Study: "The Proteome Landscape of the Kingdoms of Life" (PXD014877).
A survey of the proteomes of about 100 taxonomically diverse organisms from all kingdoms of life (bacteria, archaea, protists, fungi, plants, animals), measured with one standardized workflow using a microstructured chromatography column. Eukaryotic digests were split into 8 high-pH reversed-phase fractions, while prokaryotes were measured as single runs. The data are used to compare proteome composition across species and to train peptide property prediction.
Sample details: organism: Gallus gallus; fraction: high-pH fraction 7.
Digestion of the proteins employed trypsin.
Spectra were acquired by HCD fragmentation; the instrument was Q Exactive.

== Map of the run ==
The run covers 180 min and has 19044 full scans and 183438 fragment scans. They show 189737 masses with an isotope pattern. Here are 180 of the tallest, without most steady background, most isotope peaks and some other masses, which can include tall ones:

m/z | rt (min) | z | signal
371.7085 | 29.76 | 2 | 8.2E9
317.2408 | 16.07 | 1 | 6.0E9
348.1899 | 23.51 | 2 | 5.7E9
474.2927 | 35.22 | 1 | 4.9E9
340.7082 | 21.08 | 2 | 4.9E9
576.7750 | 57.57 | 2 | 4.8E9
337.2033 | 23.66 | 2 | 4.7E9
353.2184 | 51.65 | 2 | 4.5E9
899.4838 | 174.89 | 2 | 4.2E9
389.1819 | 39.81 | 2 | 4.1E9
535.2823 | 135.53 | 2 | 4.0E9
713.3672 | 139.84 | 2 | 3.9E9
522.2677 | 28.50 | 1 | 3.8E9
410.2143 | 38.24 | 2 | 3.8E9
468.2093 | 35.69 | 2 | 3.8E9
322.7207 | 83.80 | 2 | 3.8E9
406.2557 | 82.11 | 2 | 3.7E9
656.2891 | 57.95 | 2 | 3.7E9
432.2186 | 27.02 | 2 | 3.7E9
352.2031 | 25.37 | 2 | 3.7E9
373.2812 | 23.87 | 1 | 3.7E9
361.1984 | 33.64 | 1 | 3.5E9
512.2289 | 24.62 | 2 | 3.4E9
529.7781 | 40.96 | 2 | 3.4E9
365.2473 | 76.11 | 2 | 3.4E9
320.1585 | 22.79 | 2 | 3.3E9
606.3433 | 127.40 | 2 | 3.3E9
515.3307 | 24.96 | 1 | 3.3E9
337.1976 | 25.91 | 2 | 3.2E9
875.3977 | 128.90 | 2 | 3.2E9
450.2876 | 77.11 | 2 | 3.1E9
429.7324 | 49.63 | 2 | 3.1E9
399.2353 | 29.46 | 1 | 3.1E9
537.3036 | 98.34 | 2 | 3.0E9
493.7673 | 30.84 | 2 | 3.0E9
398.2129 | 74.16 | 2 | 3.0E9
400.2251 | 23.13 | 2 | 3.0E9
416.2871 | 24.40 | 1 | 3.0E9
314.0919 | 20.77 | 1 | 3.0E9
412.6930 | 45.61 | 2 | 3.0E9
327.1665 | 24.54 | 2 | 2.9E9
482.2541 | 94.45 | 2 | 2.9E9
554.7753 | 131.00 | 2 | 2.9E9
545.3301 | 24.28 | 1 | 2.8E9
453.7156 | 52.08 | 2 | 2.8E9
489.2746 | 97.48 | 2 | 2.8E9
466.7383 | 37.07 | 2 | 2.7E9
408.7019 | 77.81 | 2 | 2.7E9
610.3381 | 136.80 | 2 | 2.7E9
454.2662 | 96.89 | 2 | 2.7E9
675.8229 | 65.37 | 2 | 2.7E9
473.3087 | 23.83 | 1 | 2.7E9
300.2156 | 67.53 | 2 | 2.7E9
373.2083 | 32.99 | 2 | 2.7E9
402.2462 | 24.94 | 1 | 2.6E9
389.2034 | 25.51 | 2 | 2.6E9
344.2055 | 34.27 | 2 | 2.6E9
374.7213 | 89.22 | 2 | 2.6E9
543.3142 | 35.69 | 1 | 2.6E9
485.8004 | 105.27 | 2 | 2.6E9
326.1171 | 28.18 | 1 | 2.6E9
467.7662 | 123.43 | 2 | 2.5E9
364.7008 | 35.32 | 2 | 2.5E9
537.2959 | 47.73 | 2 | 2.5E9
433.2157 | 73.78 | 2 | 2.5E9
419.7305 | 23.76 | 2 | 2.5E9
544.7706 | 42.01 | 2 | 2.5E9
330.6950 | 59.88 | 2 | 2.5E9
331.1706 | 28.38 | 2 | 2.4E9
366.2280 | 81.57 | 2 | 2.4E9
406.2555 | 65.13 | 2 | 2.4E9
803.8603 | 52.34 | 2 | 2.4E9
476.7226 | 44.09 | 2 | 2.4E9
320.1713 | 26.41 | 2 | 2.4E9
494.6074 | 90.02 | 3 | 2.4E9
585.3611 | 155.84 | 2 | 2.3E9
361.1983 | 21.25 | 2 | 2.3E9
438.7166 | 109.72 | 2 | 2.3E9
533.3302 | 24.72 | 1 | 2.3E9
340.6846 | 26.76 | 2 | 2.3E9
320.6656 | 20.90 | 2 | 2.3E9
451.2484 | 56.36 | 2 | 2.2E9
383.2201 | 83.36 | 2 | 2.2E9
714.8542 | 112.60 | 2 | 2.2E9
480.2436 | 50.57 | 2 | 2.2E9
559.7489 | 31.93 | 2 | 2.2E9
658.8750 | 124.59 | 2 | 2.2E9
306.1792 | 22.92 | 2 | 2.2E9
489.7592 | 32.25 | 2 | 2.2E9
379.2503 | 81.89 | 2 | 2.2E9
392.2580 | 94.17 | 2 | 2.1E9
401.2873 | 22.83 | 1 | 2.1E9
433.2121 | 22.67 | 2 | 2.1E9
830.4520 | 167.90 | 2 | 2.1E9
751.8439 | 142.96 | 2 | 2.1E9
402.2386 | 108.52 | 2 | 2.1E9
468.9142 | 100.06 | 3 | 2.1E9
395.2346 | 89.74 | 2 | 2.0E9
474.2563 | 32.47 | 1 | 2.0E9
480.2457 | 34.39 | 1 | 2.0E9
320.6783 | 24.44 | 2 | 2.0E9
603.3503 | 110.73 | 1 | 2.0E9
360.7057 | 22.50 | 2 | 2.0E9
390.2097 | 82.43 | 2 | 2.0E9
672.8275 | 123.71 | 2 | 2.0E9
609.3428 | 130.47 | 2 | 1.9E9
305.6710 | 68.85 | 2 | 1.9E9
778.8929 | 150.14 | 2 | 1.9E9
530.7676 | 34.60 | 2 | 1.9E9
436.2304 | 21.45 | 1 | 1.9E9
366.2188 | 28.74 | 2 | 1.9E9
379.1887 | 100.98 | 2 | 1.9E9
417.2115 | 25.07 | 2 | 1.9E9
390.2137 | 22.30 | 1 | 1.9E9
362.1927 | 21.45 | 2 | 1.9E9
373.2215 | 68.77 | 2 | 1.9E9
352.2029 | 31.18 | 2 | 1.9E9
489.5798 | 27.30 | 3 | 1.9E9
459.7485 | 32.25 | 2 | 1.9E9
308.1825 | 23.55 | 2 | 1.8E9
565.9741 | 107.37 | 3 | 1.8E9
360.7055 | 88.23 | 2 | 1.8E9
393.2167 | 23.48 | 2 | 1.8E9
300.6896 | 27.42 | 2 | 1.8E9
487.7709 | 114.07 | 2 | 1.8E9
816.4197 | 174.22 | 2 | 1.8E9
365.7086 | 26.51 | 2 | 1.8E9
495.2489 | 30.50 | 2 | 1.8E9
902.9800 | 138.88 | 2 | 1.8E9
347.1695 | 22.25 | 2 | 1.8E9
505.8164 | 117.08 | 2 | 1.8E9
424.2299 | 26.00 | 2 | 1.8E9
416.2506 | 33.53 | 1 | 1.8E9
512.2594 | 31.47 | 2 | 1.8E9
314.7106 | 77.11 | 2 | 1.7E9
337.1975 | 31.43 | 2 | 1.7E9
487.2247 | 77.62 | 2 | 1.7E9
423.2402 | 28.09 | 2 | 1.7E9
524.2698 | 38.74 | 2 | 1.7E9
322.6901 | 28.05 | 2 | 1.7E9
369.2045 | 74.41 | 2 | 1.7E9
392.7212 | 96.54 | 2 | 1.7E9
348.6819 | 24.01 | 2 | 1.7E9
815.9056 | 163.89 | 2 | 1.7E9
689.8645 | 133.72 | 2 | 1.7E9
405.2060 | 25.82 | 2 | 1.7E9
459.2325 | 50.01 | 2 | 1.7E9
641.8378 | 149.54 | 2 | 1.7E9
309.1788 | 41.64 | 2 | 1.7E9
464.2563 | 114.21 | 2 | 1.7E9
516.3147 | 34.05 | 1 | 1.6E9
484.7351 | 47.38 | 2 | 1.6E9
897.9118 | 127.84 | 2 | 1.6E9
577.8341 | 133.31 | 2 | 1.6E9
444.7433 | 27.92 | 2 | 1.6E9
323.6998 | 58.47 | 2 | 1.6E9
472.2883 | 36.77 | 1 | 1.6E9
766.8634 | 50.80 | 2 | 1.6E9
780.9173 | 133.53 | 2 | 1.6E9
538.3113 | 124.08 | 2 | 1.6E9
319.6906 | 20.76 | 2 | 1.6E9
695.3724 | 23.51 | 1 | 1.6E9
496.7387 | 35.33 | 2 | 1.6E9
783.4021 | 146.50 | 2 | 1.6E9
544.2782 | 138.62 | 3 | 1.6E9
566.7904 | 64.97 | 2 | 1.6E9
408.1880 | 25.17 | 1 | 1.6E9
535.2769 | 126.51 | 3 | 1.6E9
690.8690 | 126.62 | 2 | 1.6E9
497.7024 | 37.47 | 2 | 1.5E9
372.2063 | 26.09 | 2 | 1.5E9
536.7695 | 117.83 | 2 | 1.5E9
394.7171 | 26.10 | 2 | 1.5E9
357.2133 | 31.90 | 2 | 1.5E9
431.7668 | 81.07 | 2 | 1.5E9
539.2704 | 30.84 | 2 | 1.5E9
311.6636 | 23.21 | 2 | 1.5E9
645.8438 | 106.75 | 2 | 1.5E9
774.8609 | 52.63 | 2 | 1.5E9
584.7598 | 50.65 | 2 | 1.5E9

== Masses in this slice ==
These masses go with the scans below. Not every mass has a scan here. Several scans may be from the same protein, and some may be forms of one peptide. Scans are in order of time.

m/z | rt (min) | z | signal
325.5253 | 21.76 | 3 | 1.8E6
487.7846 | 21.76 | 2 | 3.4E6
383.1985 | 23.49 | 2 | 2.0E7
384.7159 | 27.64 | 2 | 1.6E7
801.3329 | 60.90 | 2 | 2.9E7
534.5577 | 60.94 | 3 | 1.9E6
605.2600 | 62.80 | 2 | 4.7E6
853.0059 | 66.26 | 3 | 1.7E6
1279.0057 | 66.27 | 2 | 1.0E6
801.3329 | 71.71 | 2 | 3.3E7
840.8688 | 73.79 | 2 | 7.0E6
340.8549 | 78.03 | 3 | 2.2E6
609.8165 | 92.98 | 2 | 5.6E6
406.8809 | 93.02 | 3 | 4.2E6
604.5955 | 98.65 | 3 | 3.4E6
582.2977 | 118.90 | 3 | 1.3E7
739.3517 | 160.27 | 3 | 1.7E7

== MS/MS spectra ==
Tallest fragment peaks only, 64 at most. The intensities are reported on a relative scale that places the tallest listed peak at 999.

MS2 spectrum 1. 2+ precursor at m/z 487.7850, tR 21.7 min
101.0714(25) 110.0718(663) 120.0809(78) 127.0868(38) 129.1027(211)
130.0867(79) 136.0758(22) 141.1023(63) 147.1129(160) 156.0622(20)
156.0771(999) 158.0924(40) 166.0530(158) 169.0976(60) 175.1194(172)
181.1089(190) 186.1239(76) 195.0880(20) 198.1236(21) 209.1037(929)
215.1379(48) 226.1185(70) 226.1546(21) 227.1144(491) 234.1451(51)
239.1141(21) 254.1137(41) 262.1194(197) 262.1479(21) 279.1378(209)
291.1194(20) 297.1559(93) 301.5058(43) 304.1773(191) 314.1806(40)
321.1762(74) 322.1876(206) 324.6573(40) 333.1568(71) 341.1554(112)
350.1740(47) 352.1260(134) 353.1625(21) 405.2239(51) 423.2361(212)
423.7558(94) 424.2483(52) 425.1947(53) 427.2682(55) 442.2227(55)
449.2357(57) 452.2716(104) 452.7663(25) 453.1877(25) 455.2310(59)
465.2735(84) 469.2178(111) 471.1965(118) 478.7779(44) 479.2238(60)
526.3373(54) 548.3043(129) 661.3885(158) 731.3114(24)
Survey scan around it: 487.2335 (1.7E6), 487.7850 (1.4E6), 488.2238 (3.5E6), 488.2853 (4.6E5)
What it could be:
  AGK(+57.02)LVQSSK (confidence 85%)
  (+57.02)-AGKLVQSSK (confidence 5%)
The site of the modification is ambiguous.
Fragment assignments, taking the likeliest candidate:
m/z 147.1129: y1
m/z 234.1451: y2
m/z 321.1762: y3
m/z 449.2357: y4
m/z 548.3043: y5
m/z 661.3885: y6
m/z 423.7558: y7^2
m/z 452.2716: y8^2
m/z 314.1806: b3
m/z 427.2682: b4
m/z 526.3373: b5
m/z 129.1027: y1-H2O
m/z 130.0867: y1-NH3
m/z 297.1559: b3-NH3
m/z 101.0714: a2
m/z 478.7779: parent-H2O^2

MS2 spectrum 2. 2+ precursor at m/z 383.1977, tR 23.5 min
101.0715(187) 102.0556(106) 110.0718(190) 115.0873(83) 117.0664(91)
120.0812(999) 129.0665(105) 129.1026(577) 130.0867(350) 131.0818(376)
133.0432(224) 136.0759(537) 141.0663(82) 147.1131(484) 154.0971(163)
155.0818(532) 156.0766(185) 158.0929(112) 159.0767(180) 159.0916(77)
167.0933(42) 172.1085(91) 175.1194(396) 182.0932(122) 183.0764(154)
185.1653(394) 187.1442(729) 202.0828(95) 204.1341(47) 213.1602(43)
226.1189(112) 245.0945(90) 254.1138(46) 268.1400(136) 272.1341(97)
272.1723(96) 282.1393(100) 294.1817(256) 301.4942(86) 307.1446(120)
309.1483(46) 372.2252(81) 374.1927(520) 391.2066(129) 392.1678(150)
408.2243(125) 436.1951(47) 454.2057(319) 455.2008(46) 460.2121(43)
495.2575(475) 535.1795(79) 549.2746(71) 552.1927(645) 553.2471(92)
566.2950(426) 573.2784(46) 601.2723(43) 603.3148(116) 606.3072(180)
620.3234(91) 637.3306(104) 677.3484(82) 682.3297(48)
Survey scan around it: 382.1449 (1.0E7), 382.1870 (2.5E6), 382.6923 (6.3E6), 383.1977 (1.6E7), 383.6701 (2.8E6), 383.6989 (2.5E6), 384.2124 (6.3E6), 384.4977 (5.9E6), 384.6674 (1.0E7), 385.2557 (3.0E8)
What it could be:
  QAASNFK (confidence 99%)
Fragment assignments:
m/z 147.1131: y1
m/z 294.1817: y2
m/z 408.2243: y3
m/z 495.2575: y4
m/z 566.2950: y5
m/z 637.3306: y6
m/z 129.1026: y1-H2O
m/z 130.0867: y1-NH3
m/z 182.0932: b2-H2O
m/z 183.0764: b2-NH3
m/z 254.1138: b3-NH3
m/z 454.2057: b5-H2O
m/z 601.2723: b6-H2O
m/z 101.0715: a1
m/z 172.1085: a2
m/z 374.1927: parent-H2O^2
m/z 120.0812: imm F

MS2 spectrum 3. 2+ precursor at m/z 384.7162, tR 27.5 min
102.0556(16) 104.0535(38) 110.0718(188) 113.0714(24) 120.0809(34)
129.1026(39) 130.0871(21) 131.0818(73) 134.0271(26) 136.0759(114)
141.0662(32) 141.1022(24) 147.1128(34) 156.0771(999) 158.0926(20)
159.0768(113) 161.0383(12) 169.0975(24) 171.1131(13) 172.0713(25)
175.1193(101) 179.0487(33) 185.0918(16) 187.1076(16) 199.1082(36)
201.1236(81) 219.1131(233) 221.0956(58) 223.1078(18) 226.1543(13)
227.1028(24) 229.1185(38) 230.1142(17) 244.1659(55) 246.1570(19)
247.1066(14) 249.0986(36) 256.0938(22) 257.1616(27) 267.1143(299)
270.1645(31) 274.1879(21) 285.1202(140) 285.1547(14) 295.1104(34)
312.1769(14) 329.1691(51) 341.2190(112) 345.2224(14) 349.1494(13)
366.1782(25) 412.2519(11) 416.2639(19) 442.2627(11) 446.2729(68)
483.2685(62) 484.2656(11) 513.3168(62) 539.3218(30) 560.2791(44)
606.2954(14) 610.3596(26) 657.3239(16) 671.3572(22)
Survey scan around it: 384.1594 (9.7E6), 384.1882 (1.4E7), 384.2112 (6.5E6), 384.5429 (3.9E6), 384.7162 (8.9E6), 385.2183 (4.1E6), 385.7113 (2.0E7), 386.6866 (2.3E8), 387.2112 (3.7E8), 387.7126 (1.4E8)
What it could be:
  SAAPTPPK (confidence 85%)
Fragment assignments:
m/z 147.1128: y1
m/z 244.1659: y2
m/z 341.2190: y3
m/z 442.2627: y4
m/z 539.3218: y5
m/z 270.1645: y5^2
m/z 610.3596: y6
m/z 159.0768: b2
m/z 230.1142: b3
m/z 129.1026: y1-H2O
m/z 130.0871: y1-NH3
m/z 226.1543: y2-H2O
m/z 141.0662: b2-H2O
m/z 131.0818: a2

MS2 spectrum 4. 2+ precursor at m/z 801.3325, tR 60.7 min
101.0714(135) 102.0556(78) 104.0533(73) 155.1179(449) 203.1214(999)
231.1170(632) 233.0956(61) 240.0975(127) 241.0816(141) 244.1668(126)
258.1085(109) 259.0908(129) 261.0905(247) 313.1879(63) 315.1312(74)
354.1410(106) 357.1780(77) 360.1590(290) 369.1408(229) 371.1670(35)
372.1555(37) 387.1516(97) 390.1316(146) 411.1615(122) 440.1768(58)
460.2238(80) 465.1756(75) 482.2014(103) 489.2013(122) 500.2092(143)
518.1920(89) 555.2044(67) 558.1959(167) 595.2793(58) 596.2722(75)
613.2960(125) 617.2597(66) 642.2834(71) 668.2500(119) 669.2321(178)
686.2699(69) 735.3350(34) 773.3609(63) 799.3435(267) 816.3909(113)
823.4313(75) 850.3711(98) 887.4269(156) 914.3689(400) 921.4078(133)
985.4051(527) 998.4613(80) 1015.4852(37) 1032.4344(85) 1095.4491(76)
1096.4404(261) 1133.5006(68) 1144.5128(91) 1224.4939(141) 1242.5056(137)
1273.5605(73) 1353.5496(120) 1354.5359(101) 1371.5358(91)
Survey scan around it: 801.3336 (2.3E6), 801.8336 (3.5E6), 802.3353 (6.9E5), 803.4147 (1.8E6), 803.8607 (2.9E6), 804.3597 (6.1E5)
What it could be:
  VMEEQADLQM(+15.99)S(+79.97)PK (confidence 98%)
Fragment assignments:
m/z 244.1668: y2
m/z 411.1615: y3
m/z 558.1959: y4
m/z 799.3435: y6
m/z 914.3689: y7
m/z 985.4051: y8
m/z 1242.5056: y10
m/z 1371.5358: y11
m/z 231.1170: b2
m/z 360.1590: b3
m/z 489.2013: b4
m/z 617.2597: b5
m/z 313.1879: y3-H3PO4
m/z 460.2238: y4-H3PO4
m/z 668.2500: y5-H2O
m/z 669.2321: y5-NH3
m/z 816.3909: y7-H3PO4
m/z 850.3711: y7-CH4SO
m/z 887.4269: y8-H3PO4
m/z 921.4078: y8-CH4SO
m/z 1015.4852: y9-H3PO4
m/z 1095.4491: y9-H2O
m/z 1096.4404: y9-NH3
m/z 1224.4939: y10-H2O
m/z 1273.5605: y11-H3PO4
m/z 1353.5496: y11-H2O
m/z 1354.5359: y11-NH3
m/z 203.1214: a2
m/z 233.0956: internal ME-CO
m/z 240.0975: internal EQ-H2O
m/z 241.0816: internal EE-H2O
m/z 258.1085: internal EQ
m/z 259.0908: internal EE
m/z 261.0905: internal ME
m/z 315.1312: internal QAD
m/z 357.1780: internal DLQ
m/z 369.1408: internal EEQ-H2O
m/z 387.1516: internal EEQ
m/z 390.1316: internal MEE
m/z 518.1920: internal MEEQ
m/z 101.0714: imm Q
m/z 102.0556: imm E
m/z 104.0533: imm M

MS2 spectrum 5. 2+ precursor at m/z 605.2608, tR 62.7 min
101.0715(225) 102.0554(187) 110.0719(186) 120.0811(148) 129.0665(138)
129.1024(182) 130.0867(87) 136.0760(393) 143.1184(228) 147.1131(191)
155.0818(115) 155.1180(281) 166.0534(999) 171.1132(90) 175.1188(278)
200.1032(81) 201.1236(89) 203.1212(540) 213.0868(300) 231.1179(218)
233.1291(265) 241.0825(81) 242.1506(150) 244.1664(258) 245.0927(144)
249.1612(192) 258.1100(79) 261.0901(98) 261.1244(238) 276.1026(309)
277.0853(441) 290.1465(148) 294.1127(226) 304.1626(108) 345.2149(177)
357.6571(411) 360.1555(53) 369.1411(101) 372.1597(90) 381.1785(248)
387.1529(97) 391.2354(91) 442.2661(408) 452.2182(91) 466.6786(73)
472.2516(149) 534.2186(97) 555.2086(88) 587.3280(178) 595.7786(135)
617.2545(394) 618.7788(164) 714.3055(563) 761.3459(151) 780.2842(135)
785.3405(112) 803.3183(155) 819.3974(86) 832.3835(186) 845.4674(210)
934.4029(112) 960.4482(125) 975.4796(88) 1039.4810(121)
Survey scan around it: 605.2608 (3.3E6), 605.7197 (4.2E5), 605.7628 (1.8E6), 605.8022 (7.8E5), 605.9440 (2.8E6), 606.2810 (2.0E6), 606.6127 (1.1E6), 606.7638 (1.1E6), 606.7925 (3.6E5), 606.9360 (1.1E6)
Compared with scan 4, the neutral mass is about 392.14 Da lighter. Shared peaks include scan 4's b2, b3 and b5. Moved by the same mass: scan 4's y4 to 166.0534 (y1 here).
What it could be:
  VMEEQADLQM(+15.99) (confidence 99%)
Fragment assignments:
m/z 166.0534: y1
m/z 294.1127: y2
m/z 231.1179: b2
m/z 360.1555: b3
m/z 617.2545: b5
m/z 803.3183: b7
m/z 276.1026: y2-H2O
m/z 277.0853: y2-NH3
m/z 203.1212: a2
m/z 369.1411: internal EEQ-H2O
m/z 387.1529: internal EEQ
m/z 101.0715: imm Q
m/z 102.0554: imm E

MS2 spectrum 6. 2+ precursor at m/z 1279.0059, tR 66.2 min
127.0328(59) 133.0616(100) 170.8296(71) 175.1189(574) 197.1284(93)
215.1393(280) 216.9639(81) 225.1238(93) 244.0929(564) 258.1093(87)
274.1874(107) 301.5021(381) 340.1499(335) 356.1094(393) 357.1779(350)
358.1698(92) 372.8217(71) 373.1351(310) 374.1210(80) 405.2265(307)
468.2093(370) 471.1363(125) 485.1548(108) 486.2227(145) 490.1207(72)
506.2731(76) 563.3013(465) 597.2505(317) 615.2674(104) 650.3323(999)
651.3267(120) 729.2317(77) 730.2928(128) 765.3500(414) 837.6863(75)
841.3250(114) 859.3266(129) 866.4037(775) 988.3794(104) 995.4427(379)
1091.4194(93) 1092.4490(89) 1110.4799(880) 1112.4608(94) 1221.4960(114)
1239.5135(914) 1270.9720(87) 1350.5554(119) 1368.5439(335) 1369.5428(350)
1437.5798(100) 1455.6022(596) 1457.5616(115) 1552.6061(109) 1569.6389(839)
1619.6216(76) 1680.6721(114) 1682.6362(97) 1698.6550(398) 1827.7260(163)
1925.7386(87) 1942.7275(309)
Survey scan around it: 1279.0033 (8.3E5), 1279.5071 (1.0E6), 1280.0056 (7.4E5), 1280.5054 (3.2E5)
What it could be:
  ELDQEDEENSEEDETDSGTMVR (confidence 99%)
Fragment assignments:
m/z 175.1189: y1
m/z 274.1874: y2
m/z 405.2265: y3
m/z 506.2731: y4
m/z 563.3013: y5
m/z 650.3323: y6
m/z 765.3500: y7
m/z 866.4037: y8
m/z 995.4427: y9
m/z 1110.4799: y10
m/z 1239.5135: y11
m/z 1368.5439: y12
m/z 1455.6022: y13
m/z 1569.6389: y14
m/z 1698.6550: y15
m/z 1827.7260: y16
m/z 1942.7275: y17
m/z 486.2227: b4
m/z 615.2674: b5
m/z 730.2928: b6
m/z 859.3266: b7
m/z 988.3794: b8
m/z 1092.4490: y10-H2O
m/z 1221.4960: y11-H2O
m/z 1350.5554: y12-H2O
m/z 1437.5798: y13-H2O
m/z 1552.6061: y14-NH3
m/z 1680.6721: y15-H2O
m/z 1925.7386: y17-NH3
m/z 1091.4194: y19-H2O^2
m/z 225.1238: b2-H2O
m/z 340.1499: b3-H2O
m/z 468.2093: b4-H2O
m/z 597.2505: b5-H2O
m/z 841.3250: b7-H2O
m/z 215.1393: a2
m/z 244.0929: internal DQ
m/z 258.1093: internal QE
m/z 356.1094: internal EDE-H2O
m/z 357.1779: internal LDQ
m/z 373.1351: internal DQE
m/z 374.1210: internal EDE
m/z 1369.5428: y12 M+1

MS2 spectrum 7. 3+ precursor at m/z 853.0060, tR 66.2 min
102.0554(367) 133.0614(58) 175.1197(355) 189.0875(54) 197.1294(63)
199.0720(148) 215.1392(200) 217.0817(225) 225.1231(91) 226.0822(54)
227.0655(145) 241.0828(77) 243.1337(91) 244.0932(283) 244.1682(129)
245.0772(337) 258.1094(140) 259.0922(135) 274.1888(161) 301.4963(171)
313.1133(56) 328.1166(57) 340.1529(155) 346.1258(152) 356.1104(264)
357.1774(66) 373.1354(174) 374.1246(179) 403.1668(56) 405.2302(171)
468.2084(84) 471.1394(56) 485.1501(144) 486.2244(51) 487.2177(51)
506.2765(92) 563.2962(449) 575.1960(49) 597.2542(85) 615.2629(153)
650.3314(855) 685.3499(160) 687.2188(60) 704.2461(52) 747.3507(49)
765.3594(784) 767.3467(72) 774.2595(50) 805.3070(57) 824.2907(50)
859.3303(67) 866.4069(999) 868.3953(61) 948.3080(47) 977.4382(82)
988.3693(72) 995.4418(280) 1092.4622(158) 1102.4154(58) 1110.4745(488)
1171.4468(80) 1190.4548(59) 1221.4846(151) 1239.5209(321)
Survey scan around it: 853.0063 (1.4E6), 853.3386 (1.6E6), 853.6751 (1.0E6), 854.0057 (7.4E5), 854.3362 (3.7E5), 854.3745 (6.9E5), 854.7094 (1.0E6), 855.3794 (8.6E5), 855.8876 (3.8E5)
The same neutral mass as scan 6, at another charge and at about the same time. Shared peaks include scan 6's y4, y5, y6, y7, y8, y9, y10 and y11.
What it could be:
  ELDQEDEENSEEDETDSGTMVR (confidence 99%)
Fragment assignments:
m/z 175.1197: y1
m/z 274.1888: y2
m/z 405.2302: y3
m/z 506.2765: y4
m/z 563.2962: y5
m/z 650.3314: y6
m/z 765.3594: y7
m/z 866.4069: y8
m/z 995.4418: y9
m/z 1110.4745: y10
m/z 1239.5209: y11
m/z 243.1337: b2
m/z 486.2244: b4
m/z 615.2629: b5
m/z 859.3303: b7
m/z 988.3693: b8
m/z 1102.4154: b9
m/z 747.3507: y7-H2O
m/z 977.4382: y9-H2O
m/z 1092.4622: y10-H2O
m/z 225.1231: b2-H2O
m/z 340.1529: b3-H2O
m/z 468.2084: b4-H2O
m/z 597.2542: b5-H2O
m/z 1171.4468: b10-H2O
m/z 102.0554: a1
m/z 215.1392: a2
m/z 189.0875: internal SE-CO
m/z 199.0720: internal SE-H2O
m/z 217.0817: internal SE
m/z 227.0655: internal ED-H2O
m/z 241.0828: internal EE-H2O
m/z 244.0932: internal DQ
m/z 245.0772: internal ED
m/z 258.1094: internal QE
m/z 259.0922: internal EE
m/z 328.1166: internal SEE-H2O
m/z 346.1258: internal SEE
m/z 357.1774: internal LDQ
m/z 373.1354: internal DQE

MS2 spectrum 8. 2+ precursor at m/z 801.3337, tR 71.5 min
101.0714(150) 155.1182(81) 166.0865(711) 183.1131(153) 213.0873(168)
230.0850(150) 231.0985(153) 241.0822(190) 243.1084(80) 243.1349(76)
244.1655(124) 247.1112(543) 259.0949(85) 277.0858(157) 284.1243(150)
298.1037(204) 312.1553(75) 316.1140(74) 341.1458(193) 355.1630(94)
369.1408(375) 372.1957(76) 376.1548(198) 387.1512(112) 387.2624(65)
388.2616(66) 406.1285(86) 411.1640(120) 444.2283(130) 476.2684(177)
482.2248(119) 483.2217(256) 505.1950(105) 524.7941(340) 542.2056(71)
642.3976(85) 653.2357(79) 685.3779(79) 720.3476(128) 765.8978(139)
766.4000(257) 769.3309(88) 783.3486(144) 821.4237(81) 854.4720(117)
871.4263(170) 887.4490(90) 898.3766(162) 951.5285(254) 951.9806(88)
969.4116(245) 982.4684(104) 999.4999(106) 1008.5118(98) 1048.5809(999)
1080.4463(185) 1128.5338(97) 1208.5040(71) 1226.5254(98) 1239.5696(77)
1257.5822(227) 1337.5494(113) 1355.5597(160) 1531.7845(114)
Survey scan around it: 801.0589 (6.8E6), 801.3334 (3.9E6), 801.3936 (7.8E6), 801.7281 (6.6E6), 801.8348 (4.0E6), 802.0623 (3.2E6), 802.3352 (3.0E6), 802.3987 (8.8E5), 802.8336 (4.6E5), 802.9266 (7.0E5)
What it could be:
  VM(+15.99)EEQADLQMS(+79.97)PK (confidence 98%)
Fragment assignments:
m/z 244.1655: y2
m/z 411.1640: y3
m/z 542.2056: y4
m/z 783.3486: y6
m/z 898.3766: y7
m/z 969.4116: y8
m/z 1226.5254: y10
m/z 1355.5597: y11
m/z 247.1112: b2
m/z 376.1548: b3
m/z 505.1950: b4
m/z 444.2283: y4-H3PO4
m/z 653.2357: y5-NH3
m/z 685.3779: y6-H3PO4
m/z 999.4999: y9-H3PO4
m/z 1080.4463: y9-NH3
m/z 1128.5338: y10-H3PO4
m/z 1208.5040: y10-H2O
m/z 1257.5822: y11-H3PO4
m/z 1337.5494: y11-H2O
m/z 183.1131: b2-CH4SO
m/z 312.1553: b3-CH4SO
m/z 769.3309: parent-CH4SO^2
m/z 369.1408: internal EEQ-H2O
m/z 387.1512: internal EEQ
m/z 406.1285: internal M(+15.99)EE
m/z 101.0714: imm Q

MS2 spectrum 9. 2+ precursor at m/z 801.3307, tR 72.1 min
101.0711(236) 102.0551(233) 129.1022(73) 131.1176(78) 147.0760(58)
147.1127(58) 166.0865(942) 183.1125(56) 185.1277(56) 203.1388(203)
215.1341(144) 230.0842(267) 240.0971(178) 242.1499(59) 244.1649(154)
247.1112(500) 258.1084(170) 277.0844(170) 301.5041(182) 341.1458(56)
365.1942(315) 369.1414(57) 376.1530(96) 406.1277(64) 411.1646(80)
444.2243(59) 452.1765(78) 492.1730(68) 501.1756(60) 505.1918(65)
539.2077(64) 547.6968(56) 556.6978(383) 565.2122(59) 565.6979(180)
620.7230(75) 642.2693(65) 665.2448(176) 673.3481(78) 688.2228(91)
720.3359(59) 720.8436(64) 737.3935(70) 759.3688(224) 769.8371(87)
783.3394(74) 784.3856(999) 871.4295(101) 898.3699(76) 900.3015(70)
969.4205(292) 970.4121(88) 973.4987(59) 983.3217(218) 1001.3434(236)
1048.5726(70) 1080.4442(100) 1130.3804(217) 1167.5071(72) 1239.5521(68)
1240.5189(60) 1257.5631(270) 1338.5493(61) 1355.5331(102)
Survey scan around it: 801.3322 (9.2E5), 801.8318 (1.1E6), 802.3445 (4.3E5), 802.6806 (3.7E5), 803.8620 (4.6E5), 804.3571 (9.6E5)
The same precursor as scan 8. Recurring here: that scan's b3, b4, y2, y3, y6, y7, y8 and y11.
What it could be:
  VM(+15.99)EEQADLQMS(+79.97)PK (confidence 98%)
Fragment assignments:
m/z 147.1127: y1
m/z 244.1649: y2
m/z 411.1646: y3
m/z 783.3394: y6
m/z 898.3699: y7
m/z 969.4205: y8
m/z 1355.5331: y11
m/z 247.1112: b2
m/z 376.1530: b3
m/z 505.1918: b4
m/z 129.1022: y1-H2O
m/z 444.2243: y4-H3PO4
m/z 871.4295: y8-H3PO4
m/z 1080.4442: y9-NH3
m/z 1257.5631: y11-H3PO4
m/z 1338.5493: y11-NH3
m/z 183.1125: b2-CH4SO
m/z 406.1277: internal M(+15.99)EE
m/z 101.0711: imm Q
m/z 102.0551: imm E

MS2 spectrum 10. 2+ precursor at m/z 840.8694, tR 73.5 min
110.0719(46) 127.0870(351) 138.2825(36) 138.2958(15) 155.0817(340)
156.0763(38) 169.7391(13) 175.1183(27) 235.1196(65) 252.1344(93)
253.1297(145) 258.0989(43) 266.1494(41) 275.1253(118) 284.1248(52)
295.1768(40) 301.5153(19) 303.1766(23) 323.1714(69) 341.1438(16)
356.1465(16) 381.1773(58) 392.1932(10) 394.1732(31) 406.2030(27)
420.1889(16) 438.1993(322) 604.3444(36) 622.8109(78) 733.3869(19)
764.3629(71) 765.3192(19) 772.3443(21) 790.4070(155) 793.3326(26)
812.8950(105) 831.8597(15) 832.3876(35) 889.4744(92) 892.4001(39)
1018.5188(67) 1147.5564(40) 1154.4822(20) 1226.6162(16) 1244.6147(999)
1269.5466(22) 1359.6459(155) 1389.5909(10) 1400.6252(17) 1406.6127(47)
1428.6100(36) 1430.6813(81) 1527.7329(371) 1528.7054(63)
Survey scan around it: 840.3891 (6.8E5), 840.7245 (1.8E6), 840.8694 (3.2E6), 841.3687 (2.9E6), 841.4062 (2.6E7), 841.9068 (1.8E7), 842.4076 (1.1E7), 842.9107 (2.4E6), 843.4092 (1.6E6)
What it could be:
  HHHTDGAYFGTGFPH (confidence 80%)
Fragment assignments:
m/z 156.0763: y1
m/z 253.1297: y2
m/z 1269.5466: y12
m/z 1406.6127: y13
m/z 772.3443: y14^2
m/z 275.1253: b2
m/z 1428.6100: b13
m/z 235.1196: y2-H2O
m/z 394.1732: b3-H2O
m/z 831.8597: parent-H2O^2
m/z 110.0719: imm H

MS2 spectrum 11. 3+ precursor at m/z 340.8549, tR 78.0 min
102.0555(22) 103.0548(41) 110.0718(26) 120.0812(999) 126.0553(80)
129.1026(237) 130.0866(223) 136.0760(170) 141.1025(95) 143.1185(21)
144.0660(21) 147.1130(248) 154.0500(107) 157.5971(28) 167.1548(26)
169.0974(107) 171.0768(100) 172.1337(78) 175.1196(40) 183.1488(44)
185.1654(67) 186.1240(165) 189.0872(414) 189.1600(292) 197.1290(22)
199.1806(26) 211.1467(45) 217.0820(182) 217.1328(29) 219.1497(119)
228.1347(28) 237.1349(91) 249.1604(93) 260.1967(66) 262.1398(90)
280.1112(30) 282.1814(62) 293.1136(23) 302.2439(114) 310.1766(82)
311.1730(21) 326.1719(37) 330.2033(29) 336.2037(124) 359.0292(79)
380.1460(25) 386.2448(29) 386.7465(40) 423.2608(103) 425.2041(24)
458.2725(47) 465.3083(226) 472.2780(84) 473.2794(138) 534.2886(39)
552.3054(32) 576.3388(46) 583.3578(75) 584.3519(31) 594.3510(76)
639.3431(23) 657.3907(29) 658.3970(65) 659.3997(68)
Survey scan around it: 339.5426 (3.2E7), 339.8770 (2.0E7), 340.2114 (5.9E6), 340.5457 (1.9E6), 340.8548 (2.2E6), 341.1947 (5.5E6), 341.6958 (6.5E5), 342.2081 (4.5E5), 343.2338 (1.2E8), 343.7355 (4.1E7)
What it could be: unknown

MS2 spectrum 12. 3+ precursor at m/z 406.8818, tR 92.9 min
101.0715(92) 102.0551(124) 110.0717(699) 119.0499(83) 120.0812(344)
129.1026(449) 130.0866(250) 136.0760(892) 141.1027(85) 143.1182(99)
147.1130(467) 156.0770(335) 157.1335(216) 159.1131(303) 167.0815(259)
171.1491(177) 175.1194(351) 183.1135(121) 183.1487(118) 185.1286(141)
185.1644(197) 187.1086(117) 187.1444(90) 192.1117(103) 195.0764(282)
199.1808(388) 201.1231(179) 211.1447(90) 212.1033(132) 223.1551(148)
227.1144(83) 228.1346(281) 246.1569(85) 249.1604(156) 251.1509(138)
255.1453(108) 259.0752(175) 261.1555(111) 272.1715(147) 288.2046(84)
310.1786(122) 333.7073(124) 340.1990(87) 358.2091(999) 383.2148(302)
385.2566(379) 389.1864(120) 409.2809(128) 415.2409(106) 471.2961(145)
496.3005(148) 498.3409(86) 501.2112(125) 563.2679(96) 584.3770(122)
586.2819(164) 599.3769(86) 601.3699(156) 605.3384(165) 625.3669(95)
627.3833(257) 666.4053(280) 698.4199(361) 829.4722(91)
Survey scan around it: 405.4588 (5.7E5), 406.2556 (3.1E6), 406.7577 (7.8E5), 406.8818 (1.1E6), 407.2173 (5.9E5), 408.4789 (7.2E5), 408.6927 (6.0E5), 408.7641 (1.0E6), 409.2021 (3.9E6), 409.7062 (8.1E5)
What it could be:
  EM(+15.99)LYGLIHAR (confidence 99%)
Fragment assignments:
m/z 175.1194: y1
m/z 246.1569: y2
m/z 383.2148: y3
m/z 192.1117: y3^2
m/z 496.3005: y4
m/z 666.4053: y6
m/z 333.7073: y6^2
m/z 829.4722: y7
m/z 415.2409: y7^2
m/z 259.0752: b2-H2O
m/z 102.0551: a1
m/z 110.0717: imm H
m/z 136.0760: imm Y

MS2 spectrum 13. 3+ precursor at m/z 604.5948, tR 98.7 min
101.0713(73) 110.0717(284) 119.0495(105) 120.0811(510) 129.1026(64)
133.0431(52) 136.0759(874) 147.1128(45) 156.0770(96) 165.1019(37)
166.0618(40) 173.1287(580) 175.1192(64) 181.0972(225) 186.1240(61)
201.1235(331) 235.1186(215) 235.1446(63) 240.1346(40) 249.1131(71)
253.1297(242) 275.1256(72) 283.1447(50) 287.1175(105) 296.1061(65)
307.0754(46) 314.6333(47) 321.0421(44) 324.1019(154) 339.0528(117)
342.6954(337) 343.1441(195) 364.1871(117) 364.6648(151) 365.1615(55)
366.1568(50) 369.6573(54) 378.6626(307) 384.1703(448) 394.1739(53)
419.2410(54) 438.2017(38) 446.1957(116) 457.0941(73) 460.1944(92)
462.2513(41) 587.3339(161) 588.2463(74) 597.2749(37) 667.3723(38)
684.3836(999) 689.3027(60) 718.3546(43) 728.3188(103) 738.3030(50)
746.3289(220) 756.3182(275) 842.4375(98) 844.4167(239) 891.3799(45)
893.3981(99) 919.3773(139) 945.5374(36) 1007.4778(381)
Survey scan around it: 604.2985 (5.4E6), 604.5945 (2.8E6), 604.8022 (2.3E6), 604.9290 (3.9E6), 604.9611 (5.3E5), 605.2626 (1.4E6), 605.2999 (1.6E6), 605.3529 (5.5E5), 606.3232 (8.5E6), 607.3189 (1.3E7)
What it could be:
  HHHTDGAYFGTGFPHM (confidence 99%)
Fragment assignments:
m/z 287.1175: y2
m/z 384.1703: y3
m/z 689.3027: y6
m/z 746.3289: y7
m/z 893.3981: y8
m/z 275.1256: b2
m/z 314.6333: b5^2
m/z 343.1441: b6^2
m/z 756.3182: b7
m/z 378.6626: b7^2
m/z 919.3773: b8
m/z 460.1944: b8^2
m/z 366.1568: y3-H2O
m/z 728.3188: y7-H2O
m/z 364.6648: y7-H2O^2
m/z 438.2017: y8-H2O^2
m/z 394.1739: b3-H2O
m/z 738.3030: b7-H2O
m/z 369.6573: b7-H2O^2
m/z 235.1186: internal PH
m/z 110.0717: imm H
m/z 120.0811: imm F
m/z 136.0759: imm Y

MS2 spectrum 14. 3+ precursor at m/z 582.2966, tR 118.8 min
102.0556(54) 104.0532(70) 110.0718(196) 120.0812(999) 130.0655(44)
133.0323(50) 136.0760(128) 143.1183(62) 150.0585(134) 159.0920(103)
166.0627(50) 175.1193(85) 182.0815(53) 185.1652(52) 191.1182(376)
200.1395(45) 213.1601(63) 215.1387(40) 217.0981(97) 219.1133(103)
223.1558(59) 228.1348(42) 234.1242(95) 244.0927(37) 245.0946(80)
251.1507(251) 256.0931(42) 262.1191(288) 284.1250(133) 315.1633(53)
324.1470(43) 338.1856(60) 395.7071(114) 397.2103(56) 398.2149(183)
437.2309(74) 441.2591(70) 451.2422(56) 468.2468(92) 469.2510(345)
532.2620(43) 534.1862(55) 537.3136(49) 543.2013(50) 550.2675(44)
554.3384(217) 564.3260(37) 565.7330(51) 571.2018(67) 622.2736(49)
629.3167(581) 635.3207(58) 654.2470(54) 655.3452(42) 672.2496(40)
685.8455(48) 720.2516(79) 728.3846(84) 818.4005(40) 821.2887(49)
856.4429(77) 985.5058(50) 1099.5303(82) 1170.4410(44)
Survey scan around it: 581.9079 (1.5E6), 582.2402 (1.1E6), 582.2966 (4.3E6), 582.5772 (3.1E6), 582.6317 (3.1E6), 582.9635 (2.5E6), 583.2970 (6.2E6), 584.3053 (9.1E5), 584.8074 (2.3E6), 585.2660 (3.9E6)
What it could be:
  FNLTGLNEQVPH(+57.02)YR (confidence 90%)
Fragment assignments:
m/z 175.1193: y1
m/z 338.1856: y2
m/z 532.2620: y3
m/z 629.3167: y4
m/z 315.1633: y4^2
m/z 728.3846: y5
m/z 856.4429: y6
m/z 1099.5303: y8
m/z 550.2675: y8^2
m/z 635.3207: y10^2
m/z 685.8455: y11^2
m/z 262.1191: b2
m/z 245.0946: b2-NH3
m/z 234.1242: a2
m/z 200.1395: internal NL-CO
m/z 215.1387: internal LT
m/z 228.1348: internal NL
m/z 244.0927: internal NE
m/z 102.0556: imm E
m/z 110.0718: imm H
m/z 120.0812: imm F
m/z 136.0760: imm Y

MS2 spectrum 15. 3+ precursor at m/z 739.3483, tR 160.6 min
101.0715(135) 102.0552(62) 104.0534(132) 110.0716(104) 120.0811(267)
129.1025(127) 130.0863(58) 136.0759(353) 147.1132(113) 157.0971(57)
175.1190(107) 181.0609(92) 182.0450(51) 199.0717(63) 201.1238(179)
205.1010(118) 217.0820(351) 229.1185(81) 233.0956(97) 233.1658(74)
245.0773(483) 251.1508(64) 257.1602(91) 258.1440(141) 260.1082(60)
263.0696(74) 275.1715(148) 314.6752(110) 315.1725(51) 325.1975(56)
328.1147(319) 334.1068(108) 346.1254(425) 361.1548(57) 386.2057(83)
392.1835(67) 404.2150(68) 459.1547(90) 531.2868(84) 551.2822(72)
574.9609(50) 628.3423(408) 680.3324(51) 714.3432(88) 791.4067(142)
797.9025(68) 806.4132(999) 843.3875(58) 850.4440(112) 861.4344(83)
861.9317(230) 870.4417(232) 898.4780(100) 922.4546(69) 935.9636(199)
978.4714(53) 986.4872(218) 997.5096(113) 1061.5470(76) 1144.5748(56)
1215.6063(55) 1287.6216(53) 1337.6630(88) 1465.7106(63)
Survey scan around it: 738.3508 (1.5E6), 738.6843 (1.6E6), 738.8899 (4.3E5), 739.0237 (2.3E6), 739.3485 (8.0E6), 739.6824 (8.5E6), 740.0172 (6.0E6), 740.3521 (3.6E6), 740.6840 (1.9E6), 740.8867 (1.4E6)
What it could be:
  DETMQPARPSFLEYFEQK (confidence 99%)
Fragment assignments:
m/z 147.1132: y1
m/z 275.1715: y2
m/z 404.2150: y3
m/z 551.2822: y4
m/z 714.3432: y5
m/z 843.3875: y6
m/z 1287.6216: y10
m/z 806.4132: y13^2
m/z 870.4417: y14^2
m/z 935.9636: y15^2
m/z 986.4872: y16^2
m/z 245.0773: b2
m/z 346.1254: b3
m/z 129.1025: y1-H2O
m/z 130.0863: y1-NH3
m/z 257.1602: y2-H2O
m/z 258.1440: y2-NH3
m/z 386.2057: y3-H2O
m/z 797.9025: y13-NH3^2
m/z 861.4344: y14-H2O^2
m/z 861.9317: y14-NH3^2
m/z 328.1147: b3-H2O
m/z 459.1547: b4-H2O
m/z 217.0820: a2
m/z 205.1010: internal TM-CO
m/z 233.0956: internal TM
m/z 260.1082: internal MQ
m/z 325.1975: internal PAR
m/z 361.1548: internal TMQ
m/z 101.0715: imm Q
m/z 102.0552: imm E
m/z 104.0534: imm M
m/z 120.0811: imm F
m/z 136.0759: imm Y
Further peaks fit a co-eluting peptide: DLYANTVLSGGTTMYPGIADR, charge 3, m/z 739.03; its peaks: y1 175.1190, b2 229.1185, b3 392.1835, y5 531.2868, y6 628.3423, y7 791.4067

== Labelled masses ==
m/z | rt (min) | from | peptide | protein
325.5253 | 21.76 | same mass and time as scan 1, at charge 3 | AGK(+57.02)LVQSSK (site uncertain) | RSL1D1
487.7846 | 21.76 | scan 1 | AGK(+57.02)LVQSSK (site uncertain) | RSL1D1
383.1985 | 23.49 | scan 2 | QAASNFK | CSNK2B
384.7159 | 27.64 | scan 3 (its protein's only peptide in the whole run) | SAAPTPPK | NET1 (rests on one peptide)
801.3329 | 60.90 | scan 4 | VMEEQADLQM(+15.99)S(+79.97)PK | RSL1D1
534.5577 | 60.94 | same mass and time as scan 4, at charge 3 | VMEEQADLQM(+15.99)S(+79.97)PK | RSL1D1
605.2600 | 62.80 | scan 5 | VMEEQADLQM(+15.99) | RSL1D1
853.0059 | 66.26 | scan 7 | ELDQEDEENSEEDETDSGTMVR | STK4
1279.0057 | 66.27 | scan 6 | ELDQEDEENSEEDETDSGTMVR | STK4
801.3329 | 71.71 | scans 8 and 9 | VM(+15.99)EEQADLQMS(+79.97)PK | RSL1D1
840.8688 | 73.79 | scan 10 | HHHTDGAYFGTGFPH (uncertain) | CSNK2B (or a close relative), if the peptide is right
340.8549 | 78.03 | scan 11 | unlabelled | -
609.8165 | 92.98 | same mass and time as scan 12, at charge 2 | EM(+15.99)LYGLIHAR | CSNK2B (or a close relative)
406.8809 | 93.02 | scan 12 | EM(+15.99)LYGLIHAR | CSNK2B (or a close relative)
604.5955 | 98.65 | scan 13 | HHHTDGAYFGTGFPHM | CSNK2B (or a close relative)
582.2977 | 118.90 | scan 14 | FNLTGLNEQVPH(+57.02)YR | CSNK2B
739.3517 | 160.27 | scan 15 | DETMQPARPSFLEYFEQK | STK4

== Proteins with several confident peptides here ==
- Scans 1, 4, 5, 8 and 9: 3 peptides of Ribosomal L1 domain-containing protein 1 (RSL1D1, A0A8V0ZD69). These scans cover residues 370-382 and 416-424 of its 443 residues.
- Scans 2, 12, 13 and 14: 4 peptides of Casein kinase II subunit beta (CSNK2B, P67869). These scans cover residues 34-47, 77-86, 151-166 and 202-208 of its 215 residues. 2 of the peptides could also come from a close relative. Scan 10 may belong here too.
- Scans 6, 7 and 15: 2 peptides of Serine/threonine-protein kinase 4 (STK4, Q5ZJK4). These scans cover residues 310-331 and 384-401 of its 486 residues.